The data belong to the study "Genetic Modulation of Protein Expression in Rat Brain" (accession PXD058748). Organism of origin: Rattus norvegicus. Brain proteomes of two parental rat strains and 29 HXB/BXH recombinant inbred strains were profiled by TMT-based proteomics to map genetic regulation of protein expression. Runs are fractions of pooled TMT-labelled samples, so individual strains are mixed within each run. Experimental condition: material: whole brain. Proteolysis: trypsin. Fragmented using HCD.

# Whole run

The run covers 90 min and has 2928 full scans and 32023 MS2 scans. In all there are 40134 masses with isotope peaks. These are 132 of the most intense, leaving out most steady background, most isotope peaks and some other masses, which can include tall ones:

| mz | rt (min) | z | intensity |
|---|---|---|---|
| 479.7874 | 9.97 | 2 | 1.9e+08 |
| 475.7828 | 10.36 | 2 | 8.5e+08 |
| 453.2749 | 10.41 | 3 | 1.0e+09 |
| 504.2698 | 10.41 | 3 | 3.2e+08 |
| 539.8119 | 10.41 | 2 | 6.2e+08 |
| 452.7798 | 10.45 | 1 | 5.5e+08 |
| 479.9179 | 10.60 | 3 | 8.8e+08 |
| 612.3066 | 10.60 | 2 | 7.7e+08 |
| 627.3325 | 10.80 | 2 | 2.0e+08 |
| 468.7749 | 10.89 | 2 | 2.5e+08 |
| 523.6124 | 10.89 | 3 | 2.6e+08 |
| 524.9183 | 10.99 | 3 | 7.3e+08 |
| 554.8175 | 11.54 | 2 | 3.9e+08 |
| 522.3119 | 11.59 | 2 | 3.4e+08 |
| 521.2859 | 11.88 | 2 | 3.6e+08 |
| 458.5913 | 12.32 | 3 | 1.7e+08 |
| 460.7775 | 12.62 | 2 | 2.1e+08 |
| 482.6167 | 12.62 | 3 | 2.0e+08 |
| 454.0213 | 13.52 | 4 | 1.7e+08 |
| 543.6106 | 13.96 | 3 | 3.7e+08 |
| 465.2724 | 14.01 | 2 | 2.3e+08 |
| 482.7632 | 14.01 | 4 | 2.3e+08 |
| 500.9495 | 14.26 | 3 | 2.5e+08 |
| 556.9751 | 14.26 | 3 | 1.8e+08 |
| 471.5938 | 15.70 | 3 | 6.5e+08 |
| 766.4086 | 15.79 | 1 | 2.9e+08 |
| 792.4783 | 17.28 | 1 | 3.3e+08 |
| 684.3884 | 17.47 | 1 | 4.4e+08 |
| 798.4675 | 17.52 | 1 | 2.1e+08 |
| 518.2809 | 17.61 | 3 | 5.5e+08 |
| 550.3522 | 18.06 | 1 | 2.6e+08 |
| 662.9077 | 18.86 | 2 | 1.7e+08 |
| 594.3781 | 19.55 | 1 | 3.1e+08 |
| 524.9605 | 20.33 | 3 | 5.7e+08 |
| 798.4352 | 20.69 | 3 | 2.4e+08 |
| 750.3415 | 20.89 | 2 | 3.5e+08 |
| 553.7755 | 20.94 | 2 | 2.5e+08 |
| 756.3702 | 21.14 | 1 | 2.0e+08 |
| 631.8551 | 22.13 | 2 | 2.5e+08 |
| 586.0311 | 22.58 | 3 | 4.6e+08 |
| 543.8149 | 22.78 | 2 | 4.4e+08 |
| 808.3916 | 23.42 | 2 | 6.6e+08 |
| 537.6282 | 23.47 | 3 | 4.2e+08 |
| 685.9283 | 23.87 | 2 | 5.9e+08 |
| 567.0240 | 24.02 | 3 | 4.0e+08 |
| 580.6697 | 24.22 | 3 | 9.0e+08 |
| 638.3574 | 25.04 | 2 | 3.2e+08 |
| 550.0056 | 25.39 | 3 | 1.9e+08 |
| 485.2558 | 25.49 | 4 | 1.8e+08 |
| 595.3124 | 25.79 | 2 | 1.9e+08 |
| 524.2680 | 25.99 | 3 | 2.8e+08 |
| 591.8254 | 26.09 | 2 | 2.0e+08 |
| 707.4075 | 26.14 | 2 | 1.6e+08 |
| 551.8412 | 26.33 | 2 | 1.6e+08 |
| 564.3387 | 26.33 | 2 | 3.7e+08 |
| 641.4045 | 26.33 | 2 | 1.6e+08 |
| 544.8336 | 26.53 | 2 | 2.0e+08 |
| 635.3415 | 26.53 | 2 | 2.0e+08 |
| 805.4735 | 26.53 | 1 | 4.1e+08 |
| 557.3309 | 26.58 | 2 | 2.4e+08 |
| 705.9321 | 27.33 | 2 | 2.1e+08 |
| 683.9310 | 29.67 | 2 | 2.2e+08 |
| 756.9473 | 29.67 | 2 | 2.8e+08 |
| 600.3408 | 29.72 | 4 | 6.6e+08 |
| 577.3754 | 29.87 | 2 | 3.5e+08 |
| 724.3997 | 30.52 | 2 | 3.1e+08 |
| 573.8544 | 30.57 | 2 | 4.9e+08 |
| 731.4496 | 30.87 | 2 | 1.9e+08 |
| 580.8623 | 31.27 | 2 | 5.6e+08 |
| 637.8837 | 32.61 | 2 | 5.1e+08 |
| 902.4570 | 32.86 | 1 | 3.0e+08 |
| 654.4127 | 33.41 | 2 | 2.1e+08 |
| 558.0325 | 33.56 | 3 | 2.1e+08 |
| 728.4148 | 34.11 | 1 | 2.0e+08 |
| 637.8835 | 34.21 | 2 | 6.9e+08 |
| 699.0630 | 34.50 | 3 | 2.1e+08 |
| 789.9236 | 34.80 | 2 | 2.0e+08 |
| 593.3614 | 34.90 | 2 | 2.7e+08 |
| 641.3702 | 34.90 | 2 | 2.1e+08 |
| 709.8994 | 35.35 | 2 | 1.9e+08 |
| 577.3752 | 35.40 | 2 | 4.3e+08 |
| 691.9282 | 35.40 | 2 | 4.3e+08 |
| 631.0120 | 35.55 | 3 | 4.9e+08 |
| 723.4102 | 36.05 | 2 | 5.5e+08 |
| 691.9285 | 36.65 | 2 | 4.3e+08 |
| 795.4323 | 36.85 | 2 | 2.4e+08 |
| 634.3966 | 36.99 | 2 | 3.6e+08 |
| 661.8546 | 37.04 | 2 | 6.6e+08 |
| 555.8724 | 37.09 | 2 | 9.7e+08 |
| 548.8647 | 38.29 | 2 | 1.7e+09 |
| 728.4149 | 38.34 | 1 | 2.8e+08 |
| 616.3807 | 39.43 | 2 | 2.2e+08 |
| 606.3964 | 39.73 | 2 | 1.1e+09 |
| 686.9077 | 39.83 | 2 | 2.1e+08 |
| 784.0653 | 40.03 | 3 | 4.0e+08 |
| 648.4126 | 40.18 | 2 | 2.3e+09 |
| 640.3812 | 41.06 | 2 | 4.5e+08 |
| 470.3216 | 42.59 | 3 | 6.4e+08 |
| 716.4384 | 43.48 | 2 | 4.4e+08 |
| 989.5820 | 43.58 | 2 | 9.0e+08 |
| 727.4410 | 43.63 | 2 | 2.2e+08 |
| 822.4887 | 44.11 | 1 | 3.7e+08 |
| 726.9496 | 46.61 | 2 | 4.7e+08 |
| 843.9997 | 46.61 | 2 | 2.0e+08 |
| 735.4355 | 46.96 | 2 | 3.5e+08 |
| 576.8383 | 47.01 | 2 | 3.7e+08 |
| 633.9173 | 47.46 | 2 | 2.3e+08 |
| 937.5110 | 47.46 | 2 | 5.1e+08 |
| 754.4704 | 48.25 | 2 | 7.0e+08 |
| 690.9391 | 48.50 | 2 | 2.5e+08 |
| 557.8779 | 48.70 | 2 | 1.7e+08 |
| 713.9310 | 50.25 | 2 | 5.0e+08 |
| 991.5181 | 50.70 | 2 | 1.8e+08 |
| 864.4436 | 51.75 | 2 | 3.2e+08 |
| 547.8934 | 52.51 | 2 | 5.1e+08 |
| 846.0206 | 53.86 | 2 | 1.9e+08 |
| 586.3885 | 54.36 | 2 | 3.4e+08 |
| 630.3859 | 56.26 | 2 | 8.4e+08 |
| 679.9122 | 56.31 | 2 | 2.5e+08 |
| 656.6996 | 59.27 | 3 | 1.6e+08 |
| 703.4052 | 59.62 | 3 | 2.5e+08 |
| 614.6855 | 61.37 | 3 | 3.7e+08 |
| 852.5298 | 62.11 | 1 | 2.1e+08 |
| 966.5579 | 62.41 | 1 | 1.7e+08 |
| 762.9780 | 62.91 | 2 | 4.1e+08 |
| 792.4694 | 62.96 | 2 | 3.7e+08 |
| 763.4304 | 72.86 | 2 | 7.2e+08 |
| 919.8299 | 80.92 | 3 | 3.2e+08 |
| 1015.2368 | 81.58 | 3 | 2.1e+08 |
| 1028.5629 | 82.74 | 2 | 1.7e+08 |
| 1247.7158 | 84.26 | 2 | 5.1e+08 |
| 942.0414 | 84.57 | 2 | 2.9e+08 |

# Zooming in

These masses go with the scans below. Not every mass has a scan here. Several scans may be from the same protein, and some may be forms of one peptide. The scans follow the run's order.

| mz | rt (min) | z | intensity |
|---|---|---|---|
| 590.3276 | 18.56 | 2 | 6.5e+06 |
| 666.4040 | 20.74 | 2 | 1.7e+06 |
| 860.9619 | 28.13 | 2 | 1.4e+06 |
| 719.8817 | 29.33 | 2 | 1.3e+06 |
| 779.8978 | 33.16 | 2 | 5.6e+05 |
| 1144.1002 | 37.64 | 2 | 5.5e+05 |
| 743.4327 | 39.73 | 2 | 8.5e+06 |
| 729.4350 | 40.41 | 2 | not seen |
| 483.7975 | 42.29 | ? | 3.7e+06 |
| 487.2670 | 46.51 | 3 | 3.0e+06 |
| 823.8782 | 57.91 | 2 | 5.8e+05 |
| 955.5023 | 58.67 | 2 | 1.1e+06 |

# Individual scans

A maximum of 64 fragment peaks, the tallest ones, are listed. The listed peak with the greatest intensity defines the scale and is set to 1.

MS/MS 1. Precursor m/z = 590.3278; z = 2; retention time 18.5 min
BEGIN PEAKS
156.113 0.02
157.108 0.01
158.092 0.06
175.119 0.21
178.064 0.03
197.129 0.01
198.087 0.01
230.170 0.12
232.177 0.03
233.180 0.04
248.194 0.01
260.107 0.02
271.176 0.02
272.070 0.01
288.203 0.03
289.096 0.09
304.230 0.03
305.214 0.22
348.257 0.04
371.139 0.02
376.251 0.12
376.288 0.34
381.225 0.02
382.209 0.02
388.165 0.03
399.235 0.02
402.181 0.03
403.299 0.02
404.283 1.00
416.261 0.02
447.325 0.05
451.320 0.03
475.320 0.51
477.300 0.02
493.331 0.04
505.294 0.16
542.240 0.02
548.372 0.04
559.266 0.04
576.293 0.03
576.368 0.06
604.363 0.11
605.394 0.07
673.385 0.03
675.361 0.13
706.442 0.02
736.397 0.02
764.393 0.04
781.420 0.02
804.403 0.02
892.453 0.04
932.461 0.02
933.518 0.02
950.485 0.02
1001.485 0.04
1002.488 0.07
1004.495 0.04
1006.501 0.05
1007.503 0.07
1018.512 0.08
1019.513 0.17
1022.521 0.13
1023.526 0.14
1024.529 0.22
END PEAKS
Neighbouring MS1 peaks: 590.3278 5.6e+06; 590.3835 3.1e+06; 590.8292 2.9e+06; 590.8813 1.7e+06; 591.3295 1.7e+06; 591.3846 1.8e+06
Identified fragments: y1+ +R = 175.119, y2+ +L = 288.203, y3+ +Q = 416.261, y4+ +C(+57.02) = 576.293, y5+ +V = 675.361, y6+ +E = 804.403, b1+ +(+304.21)-A = 376.251, b2+ +E = 505.294, b3+ +V = 604.363, b4+ +C(+57.02) = 764.393, b5+ +Q = 892.453, y1-H2O+ = 157.108, y1-NH3+ = 158.092, y2-NH3+ = 271.176, y3-NH3+ = 399.235, y4-NH3+ = 559.266, a1+ = 348.257, a2+ = 477.300, a3+ = 576.368, a4+ = 736.397, internal-VC(+57.02)Q = 388.165, internal-C(+57.02)QL = 402.181, tag ion = 305.214
Best match: (+304.21)-AEVC(+57.02)QLR (0.99)
Protein: Liprin-alpha-3 (Ppfia3, Q91Z79)

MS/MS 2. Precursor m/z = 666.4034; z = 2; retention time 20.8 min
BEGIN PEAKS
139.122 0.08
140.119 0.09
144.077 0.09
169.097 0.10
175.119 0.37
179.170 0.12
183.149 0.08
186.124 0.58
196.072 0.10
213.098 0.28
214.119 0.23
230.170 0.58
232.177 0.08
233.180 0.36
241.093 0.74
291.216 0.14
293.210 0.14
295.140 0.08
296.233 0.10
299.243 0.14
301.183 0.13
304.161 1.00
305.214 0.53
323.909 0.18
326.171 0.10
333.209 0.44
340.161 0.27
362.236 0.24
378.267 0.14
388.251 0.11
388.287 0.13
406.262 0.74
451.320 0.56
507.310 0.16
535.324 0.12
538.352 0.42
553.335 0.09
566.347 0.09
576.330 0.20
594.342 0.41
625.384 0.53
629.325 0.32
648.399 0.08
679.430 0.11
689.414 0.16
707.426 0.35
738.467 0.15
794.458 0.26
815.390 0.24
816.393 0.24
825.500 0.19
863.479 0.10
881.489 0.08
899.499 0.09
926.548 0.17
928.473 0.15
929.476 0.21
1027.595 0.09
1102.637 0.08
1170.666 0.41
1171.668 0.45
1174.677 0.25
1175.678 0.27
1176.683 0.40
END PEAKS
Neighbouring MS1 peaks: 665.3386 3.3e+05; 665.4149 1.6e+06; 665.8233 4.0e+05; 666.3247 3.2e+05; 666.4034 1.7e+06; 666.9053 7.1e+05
Identified fragments: y1+ +K(+304.21) = 451.320, y2+ +S = 538.352, y3+ +S = 625.384, y4+ +L = 738.467, y5+ +S = 825.500, y6+ +T = 926.548, b1+ +(+304.21)-T = 406.262, b2+ +T = 507.310, b3+ +S = 594.342, b4+ +L = 707.426, b5+ +S = 794.458, b6+ +S = 881.489, b3-H2O+ = 576.330, b4-H2O+ = 689.414, b6-H2O+ = 863.479, a1+ = 378.267, a3+ = 566.347, a4+ = 679.430, tag ion = 305.214
Best match: (+304.21)-TTSLSSK(+304.21) (0.99)
Protein: Exocyst complex component 5 (Exoc5, P97878)

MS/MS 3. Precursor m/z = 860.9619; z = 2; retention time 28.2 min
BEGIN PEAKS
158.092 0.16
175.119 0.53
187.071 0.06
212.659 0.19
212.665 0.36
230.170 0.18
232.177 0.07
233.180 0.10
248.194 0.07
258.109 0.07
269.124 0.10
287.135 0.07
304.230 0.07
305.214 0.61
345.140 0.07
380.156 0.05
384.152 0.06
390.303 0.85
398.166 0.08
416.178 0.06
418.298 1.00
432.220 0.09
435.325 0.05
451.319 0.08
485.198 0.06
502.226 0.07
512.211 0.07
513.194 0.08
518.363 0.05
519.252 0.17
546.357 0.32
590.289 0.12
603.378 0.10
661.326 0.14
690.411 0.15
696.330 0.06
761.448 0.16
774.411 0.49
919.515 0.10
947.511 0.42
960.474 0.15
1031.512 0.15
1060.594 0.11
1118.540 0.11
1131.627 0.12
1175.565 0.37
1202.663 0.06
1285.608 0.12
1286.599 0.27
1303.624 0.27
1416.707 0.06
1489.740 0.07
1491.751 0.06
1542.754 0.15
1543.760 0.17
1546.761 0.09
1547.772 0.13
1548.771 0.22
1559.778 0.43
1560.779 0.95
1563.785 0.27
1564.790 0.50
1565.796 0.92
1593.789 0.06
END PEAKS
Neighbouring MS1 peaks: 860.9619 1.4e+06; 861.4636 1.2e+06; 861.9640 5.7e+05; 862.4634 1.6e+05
Identified fragments: y1+ +R = 175.119, y3+ +QE = 432.220, y4+ +S = 519.252, y5+ +A = 590.289, y6+ +A = 661.326, y7+ +I = 774.411, y9+ +GE = 960.474, y10+ +A = 1031.512, y11+ +S = 1118.540, y12+ +G = 1175.565, y13+ +Q = 1303.624, b1+ +(+304.21)-I = 418.298, b2+ +Q = 546.357, b3+ +G = 603.378, b4+ +S = 690.411, b5+ +A = 761.448, b7+ +GE = 947.511, b8+ +I = 1060.594, b9+ +A = 1131.627, b10+ +A = 1202.663, y1-NH3+ = 158.092, y2-NH3+ = 287.135, y4-NH3+ = 502.226, y13-H2O+ = 1285.608, y13-NH3+ = 1286.599, a1+ = 390.303, a2+ = 518.363, a7+ = 919.515, internal-GE = 187.071, internal-QE = 258.109, internal-SQE = 345.140, internal-ASQE = 416.178, tag ion = 305.214
Best match: (+304.21)-IQGSAGEIAASQER (0.99)
Protein: NFX1-type zinc finger-containing protein 1 (Znfx1, Q7TP99)

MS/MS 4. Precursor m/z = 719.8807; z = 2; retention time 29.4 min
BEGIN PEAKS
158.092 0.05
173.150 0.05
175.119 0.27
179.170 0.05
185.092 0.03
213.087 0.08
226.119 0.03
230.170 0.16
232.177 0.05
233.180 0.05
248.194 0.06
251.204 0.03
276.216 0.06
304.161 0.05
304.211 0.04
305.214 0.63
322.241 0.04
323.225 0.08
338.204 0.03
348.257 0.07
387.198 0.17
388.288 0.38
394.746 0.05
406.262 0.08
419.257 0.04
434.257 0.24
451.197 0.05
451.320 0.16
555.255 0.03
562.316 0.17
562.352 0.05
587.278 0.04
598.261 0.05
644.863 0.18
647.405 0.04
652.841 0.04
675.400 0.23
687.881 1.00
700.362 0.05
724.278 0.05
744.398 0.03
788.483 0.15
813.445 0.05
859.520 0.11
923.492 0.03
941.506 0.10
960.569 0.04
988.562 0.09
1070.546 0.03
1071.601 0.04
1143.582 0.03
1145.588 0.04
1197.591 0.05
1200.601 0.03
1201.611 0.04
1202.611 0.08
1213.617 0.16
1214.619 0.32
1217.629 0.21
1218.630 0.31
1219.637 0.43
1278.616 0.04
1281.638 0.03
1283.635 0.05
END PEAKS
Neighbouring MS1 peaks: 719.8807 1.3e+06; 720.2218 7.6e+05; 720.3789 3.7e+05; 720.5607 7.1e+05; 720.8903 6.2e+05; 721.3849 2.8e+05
Identified fragments: y1+ +R = 175.119, y2+ +E = 304.161, y3+ +M(+15.99) = 451.197, b1+ +(+304.21)-E = 434.257, b2+ +Q = 562.316, b3+ +L = 675.400, b4+ +L = 788.483, b5+ +A = 859.520, b6+ +E = 988.562, y1-NH3+ = 158.092, y3-CH4SO+ = 387.198, y5-CH4SO+ = 587.278, y6-CH4SO+ = 700.362, y7-CH4SO+ = 813.445, y8-CH4SO+ = 941.506, b7-CH4SO+ = 1071.601, a1+ = 406.262, a3+ = 647.405, a6+ = 960.569, precursor-CH4SO++ = 687.881, tag ion = 305.214
Best match: (+304.21)-EQLLAEM(+15.99)ER (0.99)
Protein: Liprin-alpha-3 (Ppfia3, Q91Z79)

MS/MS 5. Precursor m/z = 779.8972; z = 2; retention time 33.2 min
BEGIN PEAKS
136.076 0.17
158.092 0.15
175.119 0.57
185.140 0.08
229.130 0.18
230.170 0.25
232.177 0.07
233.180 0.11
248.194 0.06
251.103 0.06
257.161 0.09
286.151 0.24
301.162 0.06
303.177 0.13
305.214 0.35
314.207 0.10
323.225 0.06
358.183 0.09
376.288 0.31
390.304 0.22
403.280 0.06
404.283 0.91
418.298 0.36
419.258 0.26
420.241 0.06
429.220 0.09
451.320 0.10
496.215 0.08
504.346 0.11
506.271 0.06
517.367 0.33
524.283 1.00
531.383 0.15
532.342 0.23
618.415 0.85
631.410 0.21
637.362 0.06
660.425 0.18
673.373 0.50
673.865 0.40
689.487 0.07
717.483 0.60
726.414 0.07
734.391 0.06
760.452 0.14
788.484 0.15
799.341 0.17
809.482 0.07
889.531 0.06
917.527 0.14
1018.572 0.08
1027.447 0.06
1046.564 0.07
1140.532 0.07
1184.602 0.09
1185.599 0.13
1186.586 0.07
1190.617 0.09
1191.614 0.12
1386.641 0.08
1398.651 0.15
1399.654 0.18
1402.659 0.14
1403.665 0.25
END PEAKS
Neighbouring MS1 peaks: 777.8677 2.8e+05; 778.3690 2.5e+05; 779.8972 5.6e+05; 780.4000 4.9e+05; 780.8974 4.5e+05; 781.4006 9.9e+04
Identified fragments: y1+ +R = 175.119, y4+ +SYV = 524.283, y6+ +C(+57.02)D = 799.341, y8+ +VE = 1027.447, y9+ +I = 1140.532, b1+ +(+304.21)-N = 419.258, b2+ +I = 532.342, b3+ +V = 631.410, b4+ +E = 760.452, y1-NH3+ = 158.092, y2-NH3+ = 257.161, y4-H2O+ = 506.271, a2+ = 504.346, imm Y = 136.076, tag ion = 305.214
Best match: (+304.21)-NIVEC(+57.02)DSYVR (0.99)
Protein: NFX1-type zinc finger-containing protein 1 (Znfx1, Q7TP99)

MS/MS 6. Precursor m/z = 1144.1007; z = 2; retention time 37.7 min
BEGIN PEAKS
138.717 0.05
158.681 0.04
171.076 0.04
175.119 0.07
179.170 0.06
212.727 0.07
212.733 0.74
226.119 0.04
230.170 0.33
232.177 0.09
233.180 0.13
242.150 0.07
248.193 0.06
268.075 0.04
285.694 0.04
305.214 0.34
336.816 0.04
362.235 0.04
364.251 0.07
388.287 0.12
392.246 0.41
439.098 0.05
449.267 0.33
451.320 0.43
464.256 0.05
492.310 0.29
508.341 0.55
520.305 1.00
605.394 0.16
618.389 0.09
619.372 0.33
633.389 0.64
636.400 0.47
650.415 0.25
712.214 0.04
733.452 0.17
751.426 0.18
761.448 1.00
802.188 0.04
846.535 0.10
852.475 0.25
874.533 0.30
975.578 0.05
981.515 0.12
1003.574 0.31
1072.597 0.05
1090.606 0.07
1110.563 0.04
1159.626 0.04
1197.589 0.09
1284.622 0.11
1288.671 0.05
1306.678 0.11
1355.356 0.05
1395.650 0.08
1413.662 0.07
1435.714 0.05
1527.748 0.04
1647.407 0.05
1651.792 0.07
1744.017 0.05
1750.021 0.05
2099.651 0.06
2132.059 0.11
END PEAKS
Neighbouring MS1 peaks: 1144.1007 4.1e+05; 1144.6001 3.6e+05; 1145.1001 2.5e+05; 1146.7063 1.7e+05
Identified fragments: y1+ +K(+304.21) = 451.320, y2+ +G = 508.341, y3+ +Q = 636.400, y4+ +D = 751.426, y5+ +T = 852.475, y6+ +E = 981.515, y7+ +E = 1110.563, y8+ +S = 1197.589, y9+ +S = 1284.622, y10+ +E = 1413.662, b1+ +(+304.21)-S = 392.246, b2+ +G = 449.267, b3+ +A = 520.305, b4+ +L = 633.389, b5+ +Q = 761.448, b6+ +I = 874.533, b7+ +E = 1003.574, b8+ +S = 1090.606, b10+ +SE = 1306.678, b11+ +E = 1435.714, b13+ +TD = 1651.792, y3-H2O+ = 618.389, y3-NH3+ = 619.372, y10-H2O+ = 1395.650, b8-H2O+ = 1072.597, b9-H2O+ = 1159.626, b10-H2O+ = 1288.671, a1+ = 364.251, a3+ = 492.310, a4+ = 605.394, a5+ = 733.452, a6+ = 846.535, a7+ = 975.578, internal-LQ = 242.150, tag ion = 305.214
Best match: (+304.21)-SGALQIESSEETDQGK(+304.21) (0.99)
Protein: Receptor-type tyrosine-protein phosphatase S (Ptprs, Q64605)

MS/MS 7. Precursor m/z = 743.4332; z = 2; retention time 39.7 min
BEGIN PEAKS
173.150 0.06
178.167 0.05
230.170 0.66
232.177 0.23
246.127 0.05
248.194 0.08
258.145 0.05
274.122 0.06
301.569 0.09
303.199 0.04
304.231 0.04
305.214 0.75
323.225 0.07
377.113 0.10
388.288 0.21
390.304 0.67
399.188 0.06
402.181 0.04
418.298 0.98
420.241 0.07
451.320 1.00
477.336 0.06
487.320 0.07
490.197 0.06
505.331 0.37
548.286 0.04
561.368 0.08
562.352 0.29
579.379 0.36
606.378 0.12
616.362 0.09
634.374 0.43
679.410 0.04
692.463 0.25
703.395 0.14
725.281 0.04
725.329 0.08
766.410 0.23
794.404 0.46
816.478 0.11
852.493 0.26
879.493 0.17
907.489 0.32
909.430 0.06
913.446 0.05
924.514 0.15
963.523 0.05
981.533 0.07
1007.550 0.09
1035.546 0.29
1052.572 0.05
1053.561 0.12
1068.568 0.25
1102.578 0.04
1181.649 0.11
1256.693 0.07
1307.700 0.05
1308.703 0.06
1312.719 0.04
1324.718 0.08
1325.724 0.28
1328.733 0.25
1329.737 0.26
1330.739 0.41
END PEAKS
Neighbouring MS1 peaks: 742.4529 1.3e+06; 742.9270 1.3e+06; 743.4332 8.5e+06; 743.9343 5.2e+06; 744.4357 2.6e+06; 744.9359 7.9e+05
Identified fragments: y1+ +K(+304.21) = 451.320, y2+ +Q = 579.379, y3+ +L = 692.463, y4+ +C(+57.02) = 852.493, y5+ +E = 981.533, y6+ +S = 1068.568, b1+ +(+304.21)-L = 418.298, b2+ +S = 505.331, b3+ +E = 634.374, b4+ +C(+57.02) = 794.404, b5+ +L = 907.489, b6+ +Q = 1035.546, y2-H2O+ = 561.368, y2-NH3+ = 562.352, y5-H2O+ = 963.523, b2-H2O+ = 487.320, b3-H2O+ = 616.362, a1+ = 390.304, a2+ = 477.336, a3+ = 606.378, a4+ = 766.410, a5+ = 879.493, a6+ = 1007.550, internal-C(+57.02)L-CO = 246.127, internal-C(+57.02)L = 274.122, internal-SEC(+57.02) = 377.113, internal-C(+57.02)LQ = 402.181, internal-SEC(+57.02)L = 490.197, tag ion = 305.214
Best match: (+304.21)-LSEC(+57.02)LQK(+304.21) (0.99)
Protein: Exocyst complex component 5 (Exoc5, P97878)

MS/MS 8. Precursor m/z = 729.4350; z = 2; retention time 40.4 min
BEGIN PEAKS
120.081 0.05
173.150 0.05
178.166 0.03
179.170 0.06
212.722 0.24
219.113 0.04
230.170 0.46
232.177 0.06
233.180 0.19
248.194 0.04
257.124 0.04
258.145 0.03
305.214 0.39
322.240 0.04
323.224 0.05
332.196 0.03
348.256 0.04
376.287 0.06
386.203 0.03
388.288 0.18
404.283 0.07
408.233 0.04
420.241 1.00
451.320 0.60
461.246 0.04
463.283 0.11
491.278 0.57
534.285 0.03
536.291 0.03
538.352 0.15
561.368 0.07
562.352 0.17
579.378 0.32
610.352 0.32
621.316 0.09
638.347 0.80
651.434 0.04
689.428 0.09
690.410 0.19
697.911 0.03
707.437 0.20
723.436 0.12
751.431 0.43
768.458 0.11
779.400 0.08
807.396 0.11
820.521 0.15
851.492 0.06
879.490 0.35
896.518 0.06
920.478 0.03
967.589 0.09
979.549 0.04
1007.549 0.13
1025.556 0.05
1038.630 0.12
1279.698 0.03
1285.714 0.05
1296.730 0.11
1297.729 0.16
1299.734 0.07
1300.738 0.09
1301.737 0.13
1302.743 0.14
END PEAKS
Identified fragments: y1+ +K(+304.21) = 451.320, y2+ +Q = 579.378, y3+ +Q = 707.437, y4+ +L = 820.521, y5+ +F = 967.589, y6+ +A = 1038.630, b1+ +(+304.21)-D = 420.241, b2+ +A = 491.278, b3+ +F = 638.347, b4+ +L = 751.431, b5+ +Q = 879.490, b6+ +Q = 1007.549, y2-H2O+ = 561.368, y2-NH3+ = 562.352, y3-H2O+ = 689.428, y3-NH3+ = 690.410, a2+ = 463.283, a3+ = 610.352, a4+ = 723.436, a5+ = 851.492, a6+ = 979.549, internal-AF = 219.113, internal-QQ = 257.124, internal-AFL = 332.196, imm F = 120.081, tag ion = 305.214
Best match: (+304.21)-DAFLQQK(+304.21) (0.99)
Protein: WASH complex subunit 4 (Washc4, A0ABK0LHS6)

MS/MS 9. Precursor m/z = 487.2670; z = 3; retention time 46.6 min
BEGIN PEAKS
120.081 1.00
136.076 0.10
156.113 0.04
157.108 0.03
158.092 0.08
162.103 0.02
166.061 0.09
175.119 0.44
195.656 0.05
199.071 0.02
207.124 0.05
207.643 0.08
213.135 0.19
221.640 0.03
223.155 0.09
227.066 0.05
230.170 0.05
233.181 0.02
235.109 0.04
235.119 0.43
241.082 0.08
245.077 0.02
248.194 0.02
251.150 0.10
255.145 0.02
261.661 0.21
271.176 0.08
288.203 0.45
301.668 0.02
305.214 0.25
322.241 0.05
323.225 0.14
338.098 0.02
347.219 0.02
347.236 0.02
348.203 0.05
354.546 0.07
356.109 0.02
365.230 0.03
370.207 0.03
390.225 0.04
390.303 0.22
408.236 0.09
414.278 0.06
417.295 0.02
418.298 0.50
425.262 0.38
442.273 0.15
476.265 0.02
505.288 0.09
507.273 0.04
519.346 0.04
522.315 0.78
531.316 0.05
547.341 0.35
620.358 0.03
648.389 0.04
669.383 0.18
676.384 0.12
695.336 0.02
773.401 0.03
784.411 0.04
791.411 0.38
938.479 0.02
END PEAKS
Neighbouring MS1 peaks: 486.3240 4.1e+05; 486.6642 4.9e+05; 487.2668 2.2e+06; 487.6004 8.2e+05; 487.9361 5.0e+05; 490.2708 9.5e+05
Identified fragments: y1+ +R = 175.119, y2+ +I = 288.203, y3+ +H = 425.262, y3++ = 213.135, y4+ +P = 522.315, y4++ = 261.661, y5+ +F = 669.383, y6+ +D = 784.411, b1+ +(+304.21)-I = 418.298, b2+ +E = 547.341, b3+ +E = 676.384, b4+ +D = 791.411, b5+ +F = 938.479, y1-H2O+ = 157.108, y1-NH3+ = 158.092, y2-NH3+ = 271.176, y3-NH3+ = 408.236, y4-NH3+ = 505.288, b4-H2O+ = 773.401, a1+ = 390.303, a2+ = 519.346, a3+ = 648.389, internal-PH-CO = 207.124, internal-HI-CO = 223.155, internal-ED-H2O = 227.066, internal-PH = 235.119, internal-ED = 245.077, internal-HI = 251.150, internal-PHI = 348.203, imm F = 120.081, tag ion = 305.214
Best match: (+304.21)-IEEDFPHIR (0.99)
Protein: Sister chromatid cohesion protein PDS5 homolog B (Pds5b, Q6TRW4)

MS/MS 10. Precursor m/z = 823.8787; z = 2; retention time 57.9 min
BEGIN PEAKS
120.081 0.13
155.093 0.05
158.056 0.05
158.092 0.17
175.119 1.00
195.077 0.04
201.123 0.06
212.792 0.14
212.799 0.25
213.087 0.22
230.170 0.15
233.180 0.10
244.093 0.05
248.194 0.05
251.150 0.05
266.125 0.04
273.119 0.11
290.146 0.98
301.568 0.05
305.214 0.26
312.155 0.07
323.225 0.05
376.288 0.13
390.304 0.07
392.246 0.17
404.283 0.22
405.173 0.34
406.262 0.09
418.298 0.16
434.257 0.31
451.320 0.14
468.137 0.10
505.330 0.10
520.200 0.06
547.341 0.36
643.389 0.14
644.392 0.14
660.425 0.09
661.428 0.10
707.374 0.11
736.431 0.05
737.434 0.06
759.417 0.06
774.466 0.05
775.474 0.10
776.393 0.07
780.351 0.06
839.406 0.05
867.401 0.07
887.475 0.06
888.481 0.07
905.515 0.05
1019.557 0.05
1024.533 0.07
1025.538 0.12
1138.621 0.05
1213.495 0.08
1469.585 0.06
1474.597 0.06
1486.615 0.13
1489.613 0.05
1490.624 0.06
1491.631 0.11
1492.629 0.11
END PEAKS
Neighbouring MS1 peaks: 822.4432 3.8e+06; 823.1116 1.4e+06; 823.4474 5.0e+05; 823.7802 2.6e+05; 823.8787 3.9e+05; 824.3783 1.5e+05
Identified fragments: y1+ +R = 175.119, y2+ +D = 290.146, y3+ +D = 405.173, y4+ +D = 520.200, y6+ +FL = 780.351, y9+ +LC(+57.02)C(+57.02) = 1213.495, b1+ +(+304.21)-E = 434.257, b2+ +L = 547.341, b3+ +C(+57.02) = 707.374, b4+ +C(+57.02) = 867.401, y1-NH3+ = 158.092, y2-NH3+ = 273.119, a1+ = 406.262, a4+ = 839.406, internal-C(+57.02)C(+57.02)F = 468.137, imm F = 120.081, tag ion = 305.214
Best match: (+304.21)-ELC(+57.02)C(+57.02)FLDDDR (0.99)
Protein: Coiled-coil domain containing 85C (Ccdc85c, A0A8I5YBH3)

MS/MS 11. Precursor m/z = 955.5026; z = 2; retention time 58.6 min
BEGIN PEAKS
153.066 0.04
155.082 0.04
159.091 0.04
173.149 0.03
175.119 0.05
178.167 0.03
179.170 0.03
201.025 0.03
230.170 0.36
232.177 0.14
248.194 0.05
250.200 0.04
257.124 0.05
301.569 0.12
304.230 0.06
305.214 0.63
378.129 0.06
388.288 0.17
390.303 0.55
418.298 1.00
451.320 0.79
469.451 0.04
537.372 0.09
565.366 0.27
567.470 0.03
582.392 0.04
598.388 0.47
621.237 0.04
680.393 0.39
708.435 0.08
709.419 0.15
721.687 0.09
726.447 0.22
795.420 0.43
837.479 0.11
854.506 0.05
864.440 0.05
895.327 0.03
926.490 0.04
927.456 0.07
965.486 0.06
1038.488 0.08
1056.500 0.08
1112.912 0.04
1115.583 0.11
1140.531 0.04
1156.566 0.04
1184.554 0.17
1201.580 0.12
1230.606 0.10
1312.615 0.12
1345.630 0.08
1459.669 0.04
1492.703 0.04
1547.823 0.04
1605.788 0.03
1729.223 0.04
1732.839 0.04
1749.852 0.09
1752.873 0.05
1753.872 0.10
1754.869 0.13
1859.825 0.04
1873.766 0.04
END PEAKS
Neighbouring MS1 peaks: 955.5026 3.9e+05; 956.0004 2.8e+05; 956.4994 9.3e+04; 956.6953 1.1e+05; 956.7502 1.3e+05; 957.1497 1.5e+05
Identified fragments: y1+ +K(+304.21) = 451.320, y2+ +F = 598.388, y3+ +Q = 726.447, y4+ +Q = 854.506, y6+ +C(+57.02)T = 1115.583, y7+ +D = 1230.606, y8+ +D = 1345.630, y9+ +F = 1492.703, b1+ +(+304.21)-L = 418.298, b2+ +F = 565.366, b3+ +D = 680.393, b4+ +D = 795.420, b6+ +C(+57.02)T = 1056.500, b7+ +Q = 1184.554, b8+ +Q = 1312.615, y3-H2O+ = 708.435, y3-NH3+ = 709.419, y4-NH3+ = 837.479, b6-H2O+ = 1038.488, a1+ = 390.303, a2+ = 537.372, a7+ = 1156.566, internal-QQ = 257.124, internal-FDD = 378.129, tag ion = 305.214
Best match: (+304.21)-LFDDC(+57.02)TQQFK(+304.21) (0.99)
Protein: a variant or close relative of Serine/threonine-protein phosphatase 2A 56 kDa regulatory subunit (Ppp2r5d, A0A8I6A6K6)

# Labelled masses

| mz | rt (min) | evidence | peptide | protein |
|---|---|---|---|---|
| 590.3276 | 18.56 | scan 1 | (+304.21)-AEVC(+57.02)QLR | Ppfia3 |
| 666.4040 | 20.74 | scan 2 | (+304.21)-TTSLSSK(+304.21) | Exoc5 |
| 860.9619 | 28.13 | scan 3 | (+304.21)-IQGSAGEIAASQER | Znfx1 |
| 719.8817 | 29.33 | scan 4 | (+304.21)-EQLLAEM(+15.99)ER | Ppfia3 |
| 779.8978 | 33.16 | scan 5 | (+304.21)-NIVEC(+57.02)DSYVR | Znfx1 |
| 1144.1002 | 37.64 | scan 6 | (+304.21)-SGALQIESSEETDQGK(+304.21) | Ptprs |
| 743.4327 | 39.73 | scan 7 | (+304.21)-LSEC(+57.02)LQK(+304.21) | Exoc5 |
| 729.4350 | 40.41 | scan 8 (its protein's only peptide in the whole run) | (+304.21)-DAFLQQK(+304.21) | Washc4 (rests on one peptide) |
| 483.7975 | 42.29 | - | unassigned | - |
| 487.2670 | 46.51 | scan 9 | (+304.21)-IEEDFPHIR | Pds5b |
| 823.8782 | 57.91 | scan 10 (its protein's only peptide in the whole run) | (+304.21)-ELC(+57.02)C(+57.02)FLDDDR | Ccdc85c (rests on one peptide) |
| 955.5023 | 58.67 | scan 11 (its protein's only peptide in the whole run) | (+304.21)-LFDDC(+57.02)TQQFK(+304.21) | a variant or close relative of Ppp2r5d (rests on one peptide) |

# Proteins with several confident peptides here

- Scans 1 and 4: 2 peptides of Liprin-alpha-3 (Ppfia3, Q91Z79). These scans cover residues 247-253 and 481-489 of its 1192 residues.
- Scans 2 and 7: 2 peptides of Exocyst complex component 5 (Exoc5, P97878). These scans cover residues 314-320 and 514-520 of its 708 residues.
- Scans 3 and 5: 2 peptides of NFX1-type zinc finger-containing protein 1 (Znfx1, Q7TP99). These scans cover residues 639-648 and 1753-1766 of its 2018 residues.